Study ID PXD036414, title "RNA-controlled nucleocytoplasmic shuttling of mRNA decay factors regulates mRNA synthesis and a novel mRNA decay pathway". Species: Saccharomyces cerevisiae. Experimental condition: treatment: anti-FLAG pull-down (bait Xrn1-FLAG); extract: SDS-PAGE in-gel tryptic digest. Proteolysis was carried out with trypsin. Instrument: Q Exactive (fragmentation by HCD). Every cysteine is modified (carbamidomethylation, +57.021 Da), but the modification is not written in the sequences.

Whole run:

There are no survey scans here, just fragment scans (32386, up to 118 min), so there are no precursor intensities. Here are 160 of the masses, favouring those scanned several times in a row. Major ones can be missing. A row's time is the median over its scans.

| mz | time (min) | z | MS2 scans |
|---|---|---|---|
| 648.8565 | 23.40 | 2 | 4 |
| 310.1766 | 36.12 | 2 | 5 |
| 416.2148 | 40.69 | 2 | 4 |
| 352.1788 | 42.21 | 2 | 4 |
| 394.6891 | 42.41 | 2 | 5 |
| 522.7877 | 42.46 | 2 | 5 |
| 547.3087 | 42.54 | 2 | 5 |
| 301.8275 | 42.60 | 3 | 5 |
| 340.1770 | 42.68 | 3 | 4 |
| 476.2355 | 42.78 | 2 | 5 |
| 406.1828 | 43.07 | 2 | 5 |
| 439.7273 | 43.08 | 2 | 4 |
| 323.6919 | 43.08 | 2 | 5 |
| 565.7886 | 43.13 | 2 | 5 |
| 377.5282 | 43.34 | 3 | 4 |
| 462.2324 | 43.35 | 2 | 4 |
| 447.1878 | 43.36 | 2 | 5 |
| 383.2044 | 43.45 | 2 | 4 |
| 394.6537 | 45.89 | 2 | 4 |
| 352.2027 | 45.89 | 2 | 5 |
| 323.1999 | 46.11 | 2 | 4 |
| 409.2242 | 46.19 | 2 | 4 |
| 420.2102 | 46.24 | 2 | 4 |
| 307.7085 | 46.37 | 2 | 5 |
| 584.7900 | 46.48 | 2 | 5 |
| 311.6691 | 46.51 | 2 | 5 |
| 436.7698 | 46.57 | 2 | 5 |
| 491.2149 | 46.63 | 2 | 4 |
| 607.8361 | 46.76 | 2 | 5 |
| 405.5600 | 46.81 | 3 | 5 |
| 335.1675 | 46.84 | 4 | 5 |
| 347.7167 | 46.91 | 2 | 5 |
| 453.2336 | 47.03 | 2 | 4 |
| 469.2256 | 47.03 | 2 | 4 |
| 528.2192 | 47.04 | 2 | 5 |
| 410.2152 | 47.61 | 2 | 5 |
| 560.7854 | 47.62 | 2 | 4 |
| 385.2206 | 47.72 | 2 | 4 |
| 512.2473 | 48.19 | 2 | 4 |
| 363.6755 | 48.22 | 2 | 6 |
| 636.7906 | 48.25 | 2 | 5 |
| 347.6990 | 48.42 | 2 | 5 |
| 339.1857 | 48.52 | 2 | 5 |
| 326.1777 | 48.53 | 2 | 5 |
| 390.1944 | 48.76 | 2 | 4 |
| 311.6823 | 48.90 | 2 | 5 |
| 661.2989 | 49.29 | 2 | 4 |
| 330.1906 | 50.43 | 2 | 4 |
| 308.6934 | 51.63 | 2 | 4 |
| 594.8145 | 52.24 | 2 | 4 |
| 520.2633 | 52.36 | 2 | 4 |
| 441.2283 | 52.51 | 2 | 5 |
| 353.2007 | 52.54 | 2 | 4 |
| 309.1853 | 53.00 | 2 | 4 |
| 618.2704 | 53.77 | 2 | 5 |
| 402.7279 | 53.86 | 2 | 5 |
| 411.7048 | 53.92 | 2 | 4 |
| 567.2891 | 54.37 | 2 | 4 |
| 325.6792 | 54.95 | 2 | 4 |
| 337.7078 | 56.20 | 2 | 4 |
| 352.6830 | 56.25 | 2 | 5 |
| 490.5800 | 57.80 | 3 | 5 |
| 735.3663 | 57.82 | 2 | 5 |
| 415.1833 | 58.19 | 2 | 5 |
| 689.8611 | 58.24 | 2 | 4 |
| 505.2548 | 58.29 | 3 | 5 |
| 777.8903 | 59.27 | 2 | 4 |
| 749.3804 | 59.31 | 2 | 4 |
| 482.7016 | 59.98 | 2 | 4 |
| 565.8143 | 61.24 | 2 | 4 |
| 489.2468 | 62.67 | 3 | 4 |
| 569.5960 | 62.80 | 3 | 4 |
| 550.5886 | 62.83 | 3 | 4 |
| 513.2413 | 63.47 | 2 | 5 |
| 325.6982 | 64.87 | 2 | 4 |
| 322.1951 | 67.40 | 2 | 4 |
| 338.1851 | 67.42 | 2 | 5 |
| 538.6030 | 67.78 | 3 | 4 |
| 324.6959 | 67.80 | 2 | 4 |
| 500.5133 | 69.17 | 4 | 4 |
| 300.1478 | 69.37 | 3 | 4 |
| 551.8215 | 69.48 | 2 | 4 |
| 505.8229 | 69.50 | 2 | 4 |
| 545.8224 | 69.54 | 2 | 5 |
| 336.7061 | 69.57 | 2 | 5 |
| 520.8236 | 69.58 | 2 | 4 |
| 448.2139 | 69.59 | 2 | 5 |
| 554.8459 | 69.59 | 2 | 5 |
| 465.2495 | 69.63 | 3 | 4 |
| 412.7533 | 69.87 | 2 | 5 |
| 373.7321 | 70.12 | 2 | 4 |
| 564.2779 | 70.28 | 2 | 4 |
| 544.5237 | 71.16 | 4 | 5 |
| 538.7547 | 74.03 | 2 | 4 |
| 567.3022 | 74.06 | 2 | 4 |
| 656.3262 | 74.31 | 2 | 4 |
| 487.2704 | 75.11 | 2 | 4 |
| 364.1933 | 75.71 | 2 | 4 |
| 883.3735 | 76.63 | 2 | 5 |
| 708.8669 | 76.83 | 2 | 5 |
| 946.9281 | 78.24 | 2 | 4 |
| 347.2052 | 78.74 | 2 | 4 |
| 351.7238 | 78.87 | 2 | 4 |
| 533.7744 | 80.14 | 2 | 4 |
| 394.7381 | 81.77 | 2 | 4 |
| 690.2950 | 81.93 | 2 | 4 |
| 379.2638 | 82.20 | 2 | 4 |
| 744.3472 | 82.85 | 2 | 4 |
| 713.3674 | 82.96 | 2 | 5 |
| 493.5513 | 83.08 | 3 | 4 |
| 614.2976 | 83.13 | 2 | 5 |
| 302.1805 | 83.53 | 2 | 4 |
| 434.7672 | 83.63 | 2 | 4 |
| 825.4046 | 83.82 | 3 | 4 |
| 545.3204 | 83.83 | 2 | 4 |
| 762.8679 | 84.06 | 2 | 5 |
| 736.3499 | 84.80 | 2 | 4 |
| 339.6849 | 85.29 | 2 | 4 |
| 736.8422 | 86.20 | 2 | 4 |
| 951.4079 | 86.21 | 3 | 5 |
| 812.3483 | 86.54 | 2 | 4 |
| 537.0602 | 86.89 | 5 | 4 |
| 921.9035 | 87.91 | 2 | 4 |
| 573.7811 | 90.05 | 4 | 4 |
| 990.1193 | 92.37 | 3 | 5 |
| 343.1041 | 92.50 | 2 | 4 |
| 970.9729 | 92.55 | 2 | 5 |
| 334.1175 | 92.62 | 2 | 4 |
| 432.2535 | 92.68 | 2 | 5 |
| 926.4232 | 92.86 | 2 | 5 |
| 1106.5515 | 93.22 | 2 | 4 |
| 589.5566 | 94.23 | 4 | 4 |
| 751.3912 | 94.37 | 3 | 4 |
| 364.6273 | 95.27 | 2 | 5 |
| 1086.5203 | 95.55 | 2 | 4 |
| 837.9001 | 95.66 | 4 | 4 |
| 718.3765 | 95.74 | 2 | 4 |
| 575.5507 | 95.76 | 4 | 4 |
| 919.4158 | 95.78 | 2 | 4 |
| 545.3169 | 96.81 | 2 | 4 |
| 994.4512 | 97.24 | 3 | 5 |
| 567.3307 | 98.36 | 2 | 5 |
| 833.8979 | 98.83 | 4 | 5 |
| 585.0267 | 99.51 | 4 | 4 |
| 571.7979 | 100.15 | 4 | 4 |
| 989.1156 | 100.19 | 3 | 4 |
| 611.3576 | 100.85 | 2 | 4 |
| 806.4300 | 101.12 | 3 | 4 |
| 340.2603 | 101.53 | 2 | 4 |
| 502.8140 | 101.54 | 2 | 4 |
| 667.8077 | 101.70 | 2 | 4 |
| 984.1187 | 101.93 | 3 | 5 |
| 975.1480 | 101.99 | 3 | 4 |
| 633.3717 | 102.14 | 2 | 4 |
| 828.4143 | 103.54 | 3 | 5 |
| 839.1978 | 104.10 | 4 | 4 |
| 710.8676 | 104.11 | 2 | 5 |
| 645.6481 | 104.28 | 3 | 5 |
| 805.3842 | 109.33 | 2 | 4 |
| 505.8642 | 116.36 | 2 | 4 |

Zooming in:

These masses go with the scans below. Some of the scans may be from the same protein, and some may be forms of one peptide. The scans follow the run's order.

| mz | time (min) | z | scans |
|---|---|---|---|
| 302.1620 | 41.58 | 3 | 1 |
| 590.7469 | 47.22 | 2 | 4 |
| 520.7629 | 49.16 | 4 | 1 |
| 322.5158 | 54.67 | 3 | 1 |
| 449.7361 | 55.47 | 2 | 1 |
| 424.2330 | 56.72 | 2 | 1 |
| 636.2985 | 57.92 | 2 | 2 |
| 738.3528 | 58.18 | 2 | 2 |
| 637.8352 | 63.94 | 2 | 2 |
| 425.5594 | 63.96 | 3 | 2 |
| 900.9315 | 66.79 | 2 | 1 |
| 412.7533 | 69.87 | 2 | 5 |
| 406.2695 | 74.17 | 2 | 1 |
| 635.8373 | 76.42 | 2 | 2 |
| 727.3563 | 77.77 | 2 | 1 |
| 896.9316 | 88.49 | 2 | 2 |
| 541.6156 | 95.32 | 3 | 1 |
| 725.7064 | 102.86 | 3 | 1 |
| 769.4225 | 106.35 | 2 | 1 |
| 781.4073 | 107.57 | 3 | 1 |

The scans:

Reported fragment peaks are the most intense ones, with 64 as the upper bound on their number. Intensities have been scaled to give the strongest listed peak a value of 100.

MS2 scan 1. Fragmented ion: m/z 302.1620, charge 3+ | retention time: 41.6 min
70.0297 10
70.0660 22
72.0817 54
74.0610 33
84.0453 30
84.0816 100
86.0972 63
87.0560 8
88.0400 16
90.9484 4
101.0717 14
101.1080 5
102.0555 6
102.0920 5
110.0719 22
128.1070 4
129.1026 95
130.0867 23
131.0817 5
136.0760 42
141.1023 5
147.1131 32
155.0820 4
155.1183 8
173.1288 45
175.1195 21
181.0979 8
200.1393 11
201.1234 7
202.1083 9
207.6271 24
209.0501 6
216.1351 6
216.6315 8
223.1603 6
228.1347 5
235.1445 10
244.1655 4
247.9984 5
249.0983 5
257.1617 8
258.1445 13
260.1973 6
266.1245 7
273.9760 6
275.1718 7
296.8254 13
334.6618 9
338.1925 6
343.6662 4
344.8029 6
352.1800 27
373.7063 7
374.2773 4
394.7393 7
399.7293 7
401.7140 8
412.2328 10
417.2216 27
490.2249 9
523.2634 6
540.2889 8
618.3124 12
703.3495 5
Annotation: y(1) +K 147.1131, y(1)++ 74.0610, y(2) +Q 275.1718, y(5) +EDV 618.3124, y(6)++ +K 373.7063, y(7)++ +S 417.2216, b(5)++ 266.1245, y(1)-H2O 129.1026, y(1)-NH3 130.0867, y(2)-H2O 257.1617, y(2)-NH3 258.1445, a(2) 131.0817, immonium V 72.0817, immonium E-H2O 84.0453, immonium K-NH3 84.0816, immonium D 88.0400, immonium Q 101.0717, immonium K 101.1080, immonium E 102.0555
Best candidate: ASKEDVQK
Reliability: 0.95

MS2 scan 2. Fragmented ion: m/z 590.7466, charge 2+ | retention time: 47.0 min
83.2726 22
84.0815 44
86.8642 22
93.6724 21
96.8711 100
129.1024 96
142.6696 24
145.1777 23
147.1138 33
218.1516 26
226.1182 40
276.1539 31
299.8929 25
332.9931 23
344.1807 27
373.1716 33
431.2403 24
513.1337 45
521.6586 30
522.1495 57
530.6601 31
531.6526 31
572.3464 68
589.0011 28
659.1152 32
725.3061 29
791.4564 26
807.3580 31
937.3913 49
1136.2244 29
Annotation: no assignments
Best candidate: none found

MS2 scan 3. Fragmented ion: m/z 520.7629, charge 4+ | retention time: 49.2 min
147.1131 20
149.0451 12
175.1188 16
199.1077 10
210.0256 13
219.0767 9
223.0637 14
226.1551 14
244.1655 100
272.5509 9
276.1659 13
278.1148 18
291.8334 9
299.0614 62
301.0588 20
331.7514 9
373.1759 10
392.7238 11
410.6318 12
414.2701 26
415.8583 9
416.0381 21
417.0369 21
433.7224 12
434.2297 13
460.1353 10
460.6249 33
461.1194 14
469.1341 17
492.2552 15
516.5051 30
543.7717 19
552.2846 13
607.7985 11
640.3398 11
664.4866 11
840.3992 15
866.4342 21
Annotation: y(1) +K 147.1131, y(5) 640.3398, y(7) +PE 866.4342, y(7)++ 433.7224, b(9)++ 543.7717, b(10)++ +Q 607.7985, prec-NH3++++ 516.5051
Best candidate: KLEEKEEEAQPEVQHEK
Reliability: 0.90

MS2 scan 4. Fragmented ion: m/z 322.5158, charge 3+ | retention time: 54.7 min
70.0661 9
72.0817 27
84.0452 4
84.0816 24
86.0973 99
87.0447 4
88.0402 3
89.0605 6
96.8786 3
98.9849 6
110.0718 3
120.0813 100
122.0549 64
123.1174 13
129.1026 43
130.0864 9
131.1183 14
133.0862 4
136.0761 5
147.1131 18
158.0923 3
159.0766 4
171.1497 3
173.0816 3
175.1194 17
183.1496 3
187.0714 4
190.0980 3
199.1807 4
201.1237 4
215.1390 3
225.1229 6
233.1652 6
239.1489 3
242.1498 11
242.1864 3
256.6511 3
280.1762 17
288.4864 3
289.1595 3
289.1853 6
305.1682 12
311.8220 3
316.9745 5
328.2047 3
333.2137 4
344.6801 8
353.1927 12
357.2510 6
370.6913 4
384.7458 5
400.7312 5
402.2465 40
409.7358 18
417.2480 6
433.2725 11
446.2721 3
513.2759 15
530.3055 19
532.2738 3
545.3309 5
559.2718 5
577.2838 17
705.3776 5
Annotation: y(1) +K 147.1131, y(3) +SV 333.2137, y(5) +ED 577.2838, y(6) +K 705.3776, y(6)++ 353.1927, y(7)++ +L 409.7358, y(1)-H2O 129.1026, y(1)-NH3 130.0864, y(5)-H2O 559.2718, y(6)-NH3++ 344.6801, y(7)-H2O++ 400.7312, a(2) 233.1652, int LK 242.1864, immonium V 72.0817, immonium E-H2O 84.0452, immonium K-NH3 84.0816, immonium L/I 86.0973, immonium D 88.0402, immonium F 120.0813
Best candidate: FLKEDSVK
Reliability: 0.99

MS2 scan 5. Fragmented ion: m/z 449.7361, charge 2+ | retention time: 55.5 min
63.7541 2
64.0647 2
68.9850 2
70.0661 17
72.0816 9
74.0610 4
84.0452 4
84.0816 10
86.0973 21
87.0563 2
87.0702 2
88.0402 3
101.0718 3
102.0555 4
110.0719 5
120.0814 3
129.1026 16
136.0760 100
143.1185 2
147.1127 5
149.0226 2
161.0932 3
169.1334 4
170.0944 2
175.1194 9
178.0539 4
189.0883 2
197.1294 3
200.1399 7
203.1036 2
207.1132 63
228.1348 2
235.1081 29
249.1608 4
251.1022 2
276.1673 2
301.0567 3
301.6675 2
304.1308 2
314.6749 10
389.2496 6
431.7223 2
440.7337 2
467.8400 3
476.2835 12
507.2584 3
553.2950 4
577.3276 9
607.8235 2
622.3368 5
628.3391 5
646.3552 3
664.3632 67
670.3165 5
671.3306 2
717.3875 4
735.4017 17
Annotation: y(1) +R 175.1194, y(2) +T 276.1673, y(3) +L 389.2496, y(4) +S 476.2835, y(5) +T 577.3276, y(6) +S 664.3632, y(7) +A 735.4017, b(2) +YA 235.1081, y(6)-H2O 646.3552, y(7)-H2O 717.3875, b(3)-H2O 304.1308, a(2) 207.1132, prec-H2O++ 440.7337, int ST-CO 161.0932, int ST 189.0883, immonium T 74.0610, immonium L/I 86.0973, immonium Y 136.0760
Best candidate: YASTSLTR
Reliability: 0.99

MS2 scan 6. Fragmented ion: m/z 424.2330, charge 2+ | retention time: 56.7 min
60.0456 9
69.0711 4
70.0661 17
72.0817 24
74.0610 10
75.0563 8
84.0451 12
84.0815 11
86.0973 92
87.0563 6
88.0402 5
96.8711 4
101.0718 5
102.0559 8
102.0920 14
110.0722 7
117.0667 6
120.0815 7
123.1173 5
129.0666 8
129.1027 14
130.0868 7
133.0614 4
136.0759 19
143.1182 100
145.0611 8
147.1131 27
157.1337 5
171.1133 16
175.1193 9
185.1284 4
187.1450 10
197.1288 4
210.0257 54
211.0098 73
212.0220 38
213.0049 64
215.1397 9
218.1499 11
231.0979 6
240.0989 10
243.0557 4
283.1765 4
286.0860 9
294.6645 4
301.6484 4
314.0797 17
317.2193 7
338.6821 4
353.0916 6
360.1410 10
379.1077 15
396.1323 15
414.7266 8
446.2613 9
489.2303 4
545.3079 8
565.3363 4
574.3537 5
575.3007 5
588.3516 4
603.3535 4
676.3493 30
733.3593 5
Annotation: y(1) +K 147.1131, y(5) 574.3537, b(2) +SG 145.0611, y(1)-H2O 129.1027, y(1)-NH3 130.0868, a(1) 60.0456, a(2) 117.0667, immonium E-H2O 84.0451, immonium K-NH3 84.0815, immonium L/I 86.0973, immonium N 87.0563, immonium E 102.0559
Best candidate: SGELNSIK
Reliability: 0.65

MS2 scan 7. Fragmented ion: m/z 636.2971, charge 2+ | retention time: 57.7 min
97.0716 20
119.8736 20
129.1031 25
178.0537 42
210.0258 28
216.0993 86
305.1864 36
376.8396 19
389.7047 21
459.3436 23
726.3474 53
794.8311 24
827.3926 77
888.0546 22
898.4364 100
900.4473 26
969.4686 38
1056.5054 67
Annotation: y(6) 726.3474, y(7) +T 827.3926, y(8) +A 898.4364, y(9) +A 969.4686, y(10) +S 1056.5054, b(2) +TN 216.0993
Best candidate: TNSAATFSSTER
Reliability: 0.90

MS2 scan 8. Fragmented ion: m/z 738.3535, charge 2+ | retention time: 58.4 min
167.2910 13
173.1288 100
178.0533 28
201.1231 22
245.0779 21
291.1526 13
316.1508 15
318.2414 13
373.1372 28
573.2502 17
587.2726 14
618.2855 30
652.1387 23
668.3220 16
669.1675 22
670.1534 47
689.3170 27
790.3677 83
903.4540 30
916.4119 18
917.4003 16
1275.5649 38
Annotation: y(5) 618.2855, y(6) +A 689.3170, y(7) +T 790.3677, y(8) +I 903.4540, y(11) +DEQ 1275.5649, b(2) +TV 201.1231, b(3) +D 316.1508, b(5) +EQ 573.2502, b(6)-H2O 668.3220, a(2) 173.1288, int DE 245.0779, int DEQ 373.1372
Best candidate: TVDEQITANENNK
Reliability: 0.99

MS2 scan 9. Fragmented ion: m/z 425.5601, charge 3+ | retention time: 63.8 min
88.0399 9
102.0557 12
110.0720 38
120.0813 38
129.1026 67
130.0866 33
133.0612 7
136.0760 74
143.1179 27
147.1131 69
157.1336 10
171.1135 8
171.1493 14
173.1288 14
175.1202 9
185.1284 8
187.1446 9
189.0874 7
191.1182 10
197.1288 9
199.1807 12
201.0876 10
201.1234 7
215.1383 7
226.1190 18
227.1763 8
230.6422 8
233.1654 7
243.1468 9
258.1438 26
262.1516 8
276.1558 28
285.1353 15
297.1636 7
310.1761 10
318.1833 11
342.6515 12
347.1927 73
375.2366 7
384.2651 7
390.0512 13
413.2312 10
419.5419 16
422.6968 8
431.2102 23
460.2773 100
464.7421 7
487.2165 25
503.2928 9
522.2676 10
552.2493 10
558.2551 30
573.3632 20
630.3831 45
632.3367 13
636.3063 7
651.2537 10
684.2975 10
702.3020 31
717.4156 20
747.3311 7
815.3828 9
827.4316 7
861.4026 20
Annotation: y(1) +K 147.1131, y(2) +E 276.1558, y(3) +A 347.1927, y(4) +L 460.2773, y(4)++ 230.6422, y(5) +L 573.3632, y(6) +G 630.3831, y(7) +S 717.4156, b(2) +NK 243.1468, b(4) +ED 487.2165, b(5) +A 558.2551, b(7) +SG 702.3020, b(8) +L 815.3828, b(9)++ +L 464.7421, y(1)-H2O 129.1026, y(1)-NH3 130.0866, y(2)-H2O 258.1438, b(2)-NH3 226.1190, b(7)-H2O 684.2975, b(7)-H2O++ 342.6515, int GL-CO 143.1179, int LA-CO 157.1336, int GL 171.1135, int LA 185.1284, int LL-CO 199.1807, int AE 201.0876, int LL 227.1763, immonium D 88.0399, immonium E 102.0557
Best candidate: NKEDASGLLAEK
Reliability: 0.99

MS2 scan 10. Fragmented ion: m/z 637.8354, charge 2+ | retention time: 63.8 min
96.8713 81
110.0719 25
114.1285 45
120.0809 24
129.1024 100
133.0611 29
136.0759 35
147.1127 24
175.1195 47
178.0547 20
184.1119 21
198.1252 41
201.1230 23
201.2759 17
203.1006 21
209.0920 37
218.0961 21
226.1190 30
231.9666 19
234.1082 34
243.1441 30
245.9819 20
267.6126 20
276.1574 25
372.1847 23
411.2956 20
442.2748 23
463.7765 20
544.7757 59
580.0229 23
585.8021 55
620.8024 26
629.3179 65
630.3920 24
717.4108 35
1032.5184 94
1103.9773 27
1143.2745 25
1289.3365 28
The same neutral mass as scan 9, at another charge and at about the same time. The peaks in common include that scan's b(2), y(1), y(2) and y(7).
Annotation: y(1) +K 147.1127, y(2) +E 276.1574, y(7) 717.4108, y(10) +EDA 1032.5184, b(2) +NK 243.1441, b(3) +E 372.1847, y(1)-H2O 129.1024, b(2)-NH3 226.1190, prec-NH3++ 629.3179
Best candidate: NKEDASGLLAEK
Reliability: 0.99

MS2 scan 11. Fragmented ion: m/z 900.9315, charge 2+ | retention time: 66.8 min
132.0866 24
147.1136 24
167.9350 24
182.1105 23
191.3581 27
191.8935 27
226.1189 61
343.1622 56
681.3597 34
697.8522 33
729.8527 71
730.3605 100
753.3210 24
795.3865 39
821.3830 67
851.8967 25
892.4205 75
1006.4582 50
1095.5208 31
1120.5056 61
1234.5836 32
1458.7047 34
Annotation: y(1) +K 147.1136, y(7) 821.3830, y(8) +A 892.4205, y(9) +N 1006.4582, y(10) +N 1120.5056, y(13) +PQL 1458.7047, y(13)++ 729.8527, b(3) +IND 343.1622, b(6) +PQL 681.3597, y(13)-CH4SO++ 697.8522, int PQ 226.1189, y(13)++ iso1 730.3605
Best candidate: INDPQLNNAGNENM[Oxidation]IK
Reliability: 0.90

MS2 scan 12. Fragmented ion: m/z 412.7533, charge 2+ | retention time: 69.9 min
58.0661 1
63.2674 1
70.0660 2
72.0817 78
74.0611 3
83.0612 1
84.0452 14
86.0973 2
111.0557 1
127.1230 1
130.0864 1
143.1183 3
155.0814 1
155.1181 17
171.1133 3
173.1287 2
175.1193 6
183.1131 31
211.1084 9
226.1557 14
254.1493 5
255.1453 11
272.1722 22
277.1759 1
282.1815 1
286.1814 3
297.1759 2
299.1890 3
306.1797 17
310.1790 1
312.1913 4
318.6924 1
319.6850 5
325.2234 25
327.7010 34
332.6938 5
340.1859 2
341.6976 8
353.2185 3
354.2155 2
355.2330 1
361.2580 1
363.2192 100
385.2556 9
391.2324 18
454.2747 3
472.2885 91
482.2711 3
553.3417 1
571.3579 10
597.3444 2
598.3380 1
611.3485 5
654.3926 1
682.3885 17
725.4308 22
Annotation: no assignments
Best candidate: no peptide assigned

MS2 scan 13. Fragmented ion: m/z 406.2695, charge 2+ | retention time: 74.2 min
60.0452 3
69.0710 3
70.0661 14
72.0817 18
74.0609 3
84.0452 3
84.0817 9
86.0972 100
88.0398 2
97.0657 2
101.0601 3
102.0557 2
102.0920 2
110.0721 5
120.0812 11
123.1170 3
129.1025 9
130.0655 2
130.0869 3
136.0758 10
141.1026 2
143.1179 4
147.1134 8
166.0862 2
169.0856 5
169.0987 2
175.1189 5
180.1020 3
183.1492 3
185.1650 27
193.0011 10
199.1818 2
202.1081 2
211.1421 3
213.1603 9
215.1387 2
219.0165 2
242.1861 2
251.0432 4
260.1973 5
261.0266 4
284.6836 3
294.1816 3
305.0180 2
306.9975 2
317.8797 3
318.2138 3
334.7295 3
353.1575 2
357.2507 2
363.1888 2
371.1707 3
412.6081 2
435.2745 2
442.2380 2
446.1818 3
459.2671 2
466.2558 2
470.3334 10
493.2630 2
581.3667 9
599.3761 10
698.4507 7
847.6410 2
Annotation: y(1) +K 147.1134, y(2) +L 260.1973, y(4) +PI 470.3334, y(5) +E 599.3761, y(6) +V 698.4507, b(2) +IV 213.1603, y(1)-H2O 129.1025, y(1)-NH3 130.0869, y(2)-H2O 242.1861, y(5)-H2O 581.3667, a(2) 185.1650, immonium P 70.0661, immonium V 72.0817, immonium E-H2O 84.0452, immonium K-NH3 84.0817, immonium L/I 86.0972, immonium E 102.0557
Best candidate: IVEPILK
Reliability: 0.50
Lower-ranked matches: LVEPLLK (confidence 0.50)

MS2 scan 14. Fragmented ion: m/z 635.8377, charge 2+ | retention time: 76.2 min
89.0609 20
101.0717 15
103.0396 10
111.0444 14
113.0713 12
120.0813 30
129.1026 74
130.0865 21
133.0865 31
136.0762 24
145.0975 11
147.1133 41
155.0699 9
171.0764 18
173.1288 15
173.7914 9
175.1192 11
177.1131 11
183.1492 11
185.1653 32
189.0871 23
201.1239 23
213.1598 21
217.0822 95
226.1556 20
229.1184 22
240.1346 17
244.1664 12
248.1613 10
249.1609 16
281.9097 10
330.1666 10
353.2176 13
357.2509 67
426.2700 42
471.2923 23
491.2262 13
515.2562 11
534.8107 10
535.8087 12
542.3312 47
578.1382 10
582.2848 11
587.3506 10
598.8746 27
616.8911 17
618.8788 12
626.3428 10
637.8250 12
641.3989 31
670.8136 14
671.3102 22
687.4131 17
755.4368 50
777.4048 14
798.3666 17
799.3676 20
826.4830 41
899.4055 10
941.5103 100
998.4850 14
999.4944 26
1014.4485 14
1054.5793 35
Annotation: y(1) +K 147.1133, y(3) +PL 357.2509, y(4) +N 471.2923, y(5) +A 542.3312, y(6) +V 641.3989, y(7) +N 755.4368, y(8) +A 826.4830, y(9) +D 941.5103, b(2) +TD 217.0822, b(3) +I 330.1666, y(1)-H2O 129.1026, y(1)-NH3 130.0865, a(2) 189.0871
Best candidate: TDIDANVANPLK
Reliability: 0.99

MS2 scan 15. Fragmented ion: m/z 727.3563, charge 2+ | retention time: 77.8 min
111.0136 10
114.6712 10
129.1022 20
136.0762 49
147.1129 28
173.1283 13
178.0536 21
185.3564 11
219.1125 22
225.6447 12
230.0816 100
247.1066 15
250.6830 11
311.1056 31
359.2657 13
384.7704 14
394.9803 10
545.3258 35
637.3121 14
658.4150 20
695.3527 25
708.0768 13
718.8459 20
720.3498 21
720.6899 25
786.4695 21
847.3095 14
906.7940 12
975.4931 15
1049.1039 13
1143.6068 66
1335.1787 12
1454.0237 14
Annotation: y(1) +K 147.1129, y(3) +LV 359.2657, y(5) +GE 545.3258, y(6) +I 658.4150, y(7) +Q 786.4695, y(10) +NNE 1143.6068, b(2) +YM[Oxidation] 311.1056, y(1)-H2O 129.1022, y(11)-NH3++ 637.3121, b(2)-CH4SO 247.1066, prec-CH4SO++ 695.3527, prec-NH3++ 718.8459, immonium Y 136.0762
Best candidate: YM[Oxidation]NNEQIGELVK
Reliability: 0.99

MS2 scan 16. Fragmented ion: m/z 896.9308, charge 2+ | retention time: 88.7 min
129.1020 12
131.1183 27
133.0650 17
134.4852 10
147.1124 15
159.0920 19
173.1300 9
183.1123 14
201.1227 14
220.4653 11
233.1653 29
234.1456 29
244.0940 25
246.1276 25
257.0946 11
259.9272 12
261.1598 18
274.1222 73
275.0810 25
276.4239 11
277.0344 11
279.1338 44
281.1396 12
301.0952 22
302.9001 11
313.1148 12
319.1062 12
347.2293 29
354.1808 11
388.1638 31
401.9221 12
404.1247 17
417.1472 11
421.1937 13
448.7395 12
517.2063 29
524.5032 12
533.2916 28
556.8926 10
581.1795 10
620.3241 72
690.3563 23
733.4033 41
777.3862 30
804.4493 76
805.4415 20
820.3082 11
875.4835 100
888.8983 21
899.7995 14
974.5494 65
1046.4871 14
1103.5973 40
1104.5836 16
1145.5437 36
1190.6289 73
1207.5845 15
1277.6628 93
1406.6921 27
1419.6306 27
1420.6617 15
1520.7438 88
Annotation: no assignments
Best candidate: unassigned

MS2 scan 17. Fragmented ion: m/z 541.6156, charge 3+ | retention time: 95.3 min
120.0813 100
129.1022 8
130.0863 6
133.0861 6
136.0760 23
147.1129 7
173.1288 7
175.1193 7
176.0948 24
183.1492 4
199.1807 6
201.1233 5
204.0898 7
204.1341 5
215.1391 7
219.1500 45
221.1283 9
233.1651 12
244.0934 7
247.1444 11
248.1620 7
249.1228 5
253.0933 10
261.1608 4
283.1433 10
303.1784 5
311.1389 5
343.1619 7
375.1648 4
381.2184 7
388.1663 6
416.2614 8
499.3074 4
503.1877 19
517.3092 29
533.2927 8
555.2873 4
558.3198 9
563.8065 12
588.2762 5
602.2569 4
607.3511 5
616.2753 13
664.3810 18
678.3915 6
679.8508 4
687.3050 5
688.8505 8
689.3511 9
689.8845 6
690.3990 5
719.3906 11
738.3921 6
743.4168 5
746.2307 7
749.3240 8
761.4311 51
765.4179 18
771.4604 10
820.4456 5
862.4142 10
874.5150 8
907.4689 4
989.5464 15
Annotation: y(1) +R 175.1193, y(2) +Q 303.1784, y(3) +L 416.2614, y(4) +T 517.3092, y(5) +F 664.3810, y(6) +P 761.4311, y(6)++ 381.2184, y(7) +L 874.5150, y(8) +D 989.5464, y(9)++ +H 563.8065, y(11)++ +SY 688.8505, y(12)++ +V 738.3921, b(2) +FV 247.1444, b(6) 749.3240, b(6)++ 375.1648, b(7) +L 862.4142, y(4)-H2O 499.3074, y(6)-H2O 743.4168, y(9)-NH3++ 555.2873, y(11)-H2O++ 679.8508, a(2) 219.1500, int TL 215.1391, int FT-CO 221.1283, int FT 249.1228, int HD 253.0933, int SYHD 503.1877, immonium F 120.0813, immonium Y 136.0760, y(11)++ iso1 689.3511
Best candidate: FVSYHDLPFTLQR
Reliability: 0.99
Likely interfering peptide: FINEVLSTSVDTLGK (3+), giving y(1) 147.1129, y(2) 204.1341, b(2) 261.1608, y(5) 533.2927, y(7) 719.3906, y(8) 820.4456, y(9) 907.4689

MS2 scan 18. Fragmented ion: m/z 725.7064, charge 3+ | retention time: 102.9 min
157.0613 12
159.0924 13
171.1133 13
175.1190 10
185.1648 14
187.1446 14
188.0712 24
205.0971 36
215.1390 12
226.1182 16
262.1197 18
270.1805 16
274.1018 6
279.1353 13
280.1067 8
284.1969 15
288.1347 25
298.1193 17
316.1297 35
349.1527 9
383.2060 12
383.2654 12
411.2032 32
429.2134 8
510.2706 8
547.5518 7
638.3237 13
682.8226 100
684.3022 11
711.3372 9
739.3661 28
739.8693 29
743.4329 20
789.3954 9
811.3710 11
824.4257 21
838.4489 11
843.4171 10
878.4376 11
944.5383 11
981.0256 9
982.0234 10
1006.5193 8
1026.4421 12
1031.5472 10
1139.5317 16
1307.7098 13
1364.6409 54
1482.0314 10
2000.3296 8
Annotation: y(6) 638.3237, y(9) +CNN 1026.4421, y(10) +I 1139.5317, y(12) +PQ 1364.6409, y(12)++ 682.8226, y(13)++ +L 739.3661, y(15)++ +AV 824.4257, b(2) +EW 316.1297, b(3) +L 429.2134, b(2)-H2O 298.1193, b(3)-H2O 411.2032, b(4)-H2O 510.2706, a(2) 288.1347, int VA 171.1133, int PQ 226.1182, int VAV 270.1805, int LVA 284.1969, int LVAV 383.2654, immonium W 159.0924, y(13)++ iso1 739.8693
Best candidate: EWLVAVLPQICNNPAGHEK
Reliability: 0.90

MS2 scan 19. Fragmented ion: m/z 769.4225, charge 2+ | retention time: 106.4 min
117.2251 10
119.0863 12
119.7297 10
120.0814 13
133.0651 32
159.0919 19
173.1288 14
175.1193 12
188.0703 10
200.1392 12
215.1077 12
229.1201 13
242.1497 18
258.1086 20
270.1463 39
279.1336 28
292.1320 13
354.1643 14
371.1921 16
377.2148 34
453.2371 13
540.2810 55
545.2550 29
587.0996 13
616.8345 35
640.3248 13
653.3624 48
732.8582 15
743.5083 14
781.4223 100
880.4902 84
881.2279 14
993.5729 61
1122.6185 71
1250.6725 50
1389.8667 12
Annotation: y(1) +R 175.1193, y(3) +TT 377.2148, y(4) +Y 540.2810, y(5) +L 653.3624, y(6) +Q 781.4223, y(7) +V 880.4902, y(8) +L 993.5729, y(9) +E 1122.6185, y(10) +Q 1250.6725, b(5) 545.2550, y(10)-H2O++ 616.8345, b(3)-H2O 270.1463, b(6)-H2O 640.3248, int IQ 242.1497, int QE 258.1086, int IQE 371.1921
Best candidate: SSIQELVQLYTTR
Reliability: 0.90

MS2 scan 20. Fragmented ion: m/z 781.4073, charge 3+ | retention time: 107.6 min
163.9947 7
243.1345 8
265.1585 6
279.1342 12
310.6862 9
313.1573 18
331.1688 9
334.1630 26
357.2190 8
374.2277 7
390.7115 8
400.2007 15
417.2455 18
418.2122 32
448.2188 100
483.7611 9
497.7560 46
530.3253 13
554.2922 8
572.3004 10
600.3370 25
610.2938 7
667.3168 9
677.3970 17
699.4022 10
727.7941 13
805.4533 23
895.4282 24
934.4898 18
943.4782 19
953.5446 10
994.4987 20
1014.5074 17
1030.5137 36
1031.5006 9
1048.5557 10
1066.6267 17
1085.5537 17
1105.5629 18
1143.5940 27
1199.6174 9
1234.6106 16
Annotation: y(5) 600.3370, y(6) +V 699.4022, y(8) +DE 943.4782, y(9) +A 1014.5074, y(10) +A 1085.5537, b(10) 1030.5137, b(11) +I 1143.5940, y(3)-NH3 357.2190
Best candidate: VPGFLGACLDIIAADEVPENIK as its M+1 isotope
Reliability: 0.90

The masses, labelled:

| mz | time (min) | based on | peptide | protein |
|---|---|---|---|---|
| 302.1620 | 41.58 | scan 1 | ASKEDVQK | PGK1 |
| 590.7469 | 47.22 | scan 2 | unknown | - |
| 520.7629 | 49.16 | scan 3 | KLEEKEEEAQPEVQHEK | UTP9 |
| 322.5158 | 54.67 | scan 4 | FLKEDSVK | VTC2 |
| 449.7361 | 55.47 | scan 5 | YASTSLTR | NMD5 |
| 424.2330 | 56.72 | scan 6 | SGELNSIK (uncertain) | UTP9, if the peptide is right |
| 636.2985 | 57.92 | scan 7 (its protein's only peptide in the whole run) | TNSAATFSSTER | PSR1 (rests on one peptide) |
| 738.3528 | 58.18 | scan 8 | TVDEQITANENNK | CSE1 |
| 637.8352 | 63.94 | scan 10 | NKEDASGLLAEK | SES1 |
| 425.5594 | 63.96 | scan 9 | NKEDASGLLAEK | SES1 |
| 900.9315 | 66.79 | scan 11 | INDPQLNNAGNENM[Oxidation]IK | KAP122 |
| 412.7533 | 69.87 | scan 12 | unknown | - |
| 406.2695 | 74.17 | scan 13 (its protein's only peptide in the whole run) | IVEPILK (I or L uncertain) | SSE2 (or a close relative) (rests on one peptide) |
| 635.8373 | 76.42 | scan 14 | TDIDANVANPLK | VTC2 |
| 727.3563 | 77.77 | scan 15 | YM[Oxidation]NNEQIGELVK | NMD5 |
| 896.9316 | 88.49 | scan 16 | unknown | - |
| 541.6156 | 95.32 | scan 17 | FVSYHDLPFTLQR | NMD5 |
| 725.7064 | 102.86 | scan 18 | EWLVAVLPQICNNPAGHEK | KAP122 |
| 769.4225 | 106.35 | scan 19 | SSIQELVQLYTTR | CSE1 |
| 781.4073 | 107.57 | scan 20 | VPGFLGACLDIIAADEVPENIK as its M+1 isotope | NMD5 |

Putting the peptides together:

- Scans 4 and 14: 2 peptides of Vacuolar transporter chaperone complex subunit 2 (VTC2, P43585). These scans cover residues 28-35 and 448-459 of its 828 residues.
- Scans 5, 15, 17 and 20: 4 peptides of Nonsense-mediated mRNA decay protein 5 (NMD5, P46970). These scans cover residues 34-55, 202-213, 221-233 and 288-295 of its 1048 residues.
- Scans 8 and 19: 2 peptides of Importin alpha re-exporter (CSE1, P33307). These scans cover residues 184-196 and 264-276 of its 960 residues.
- Scans 11 and 18: 2 peptides of Importin beta-like protein KAP122 (KAP122, P32767). These scans cover residues 125-140 and 1030-1048 of its 1081 residues.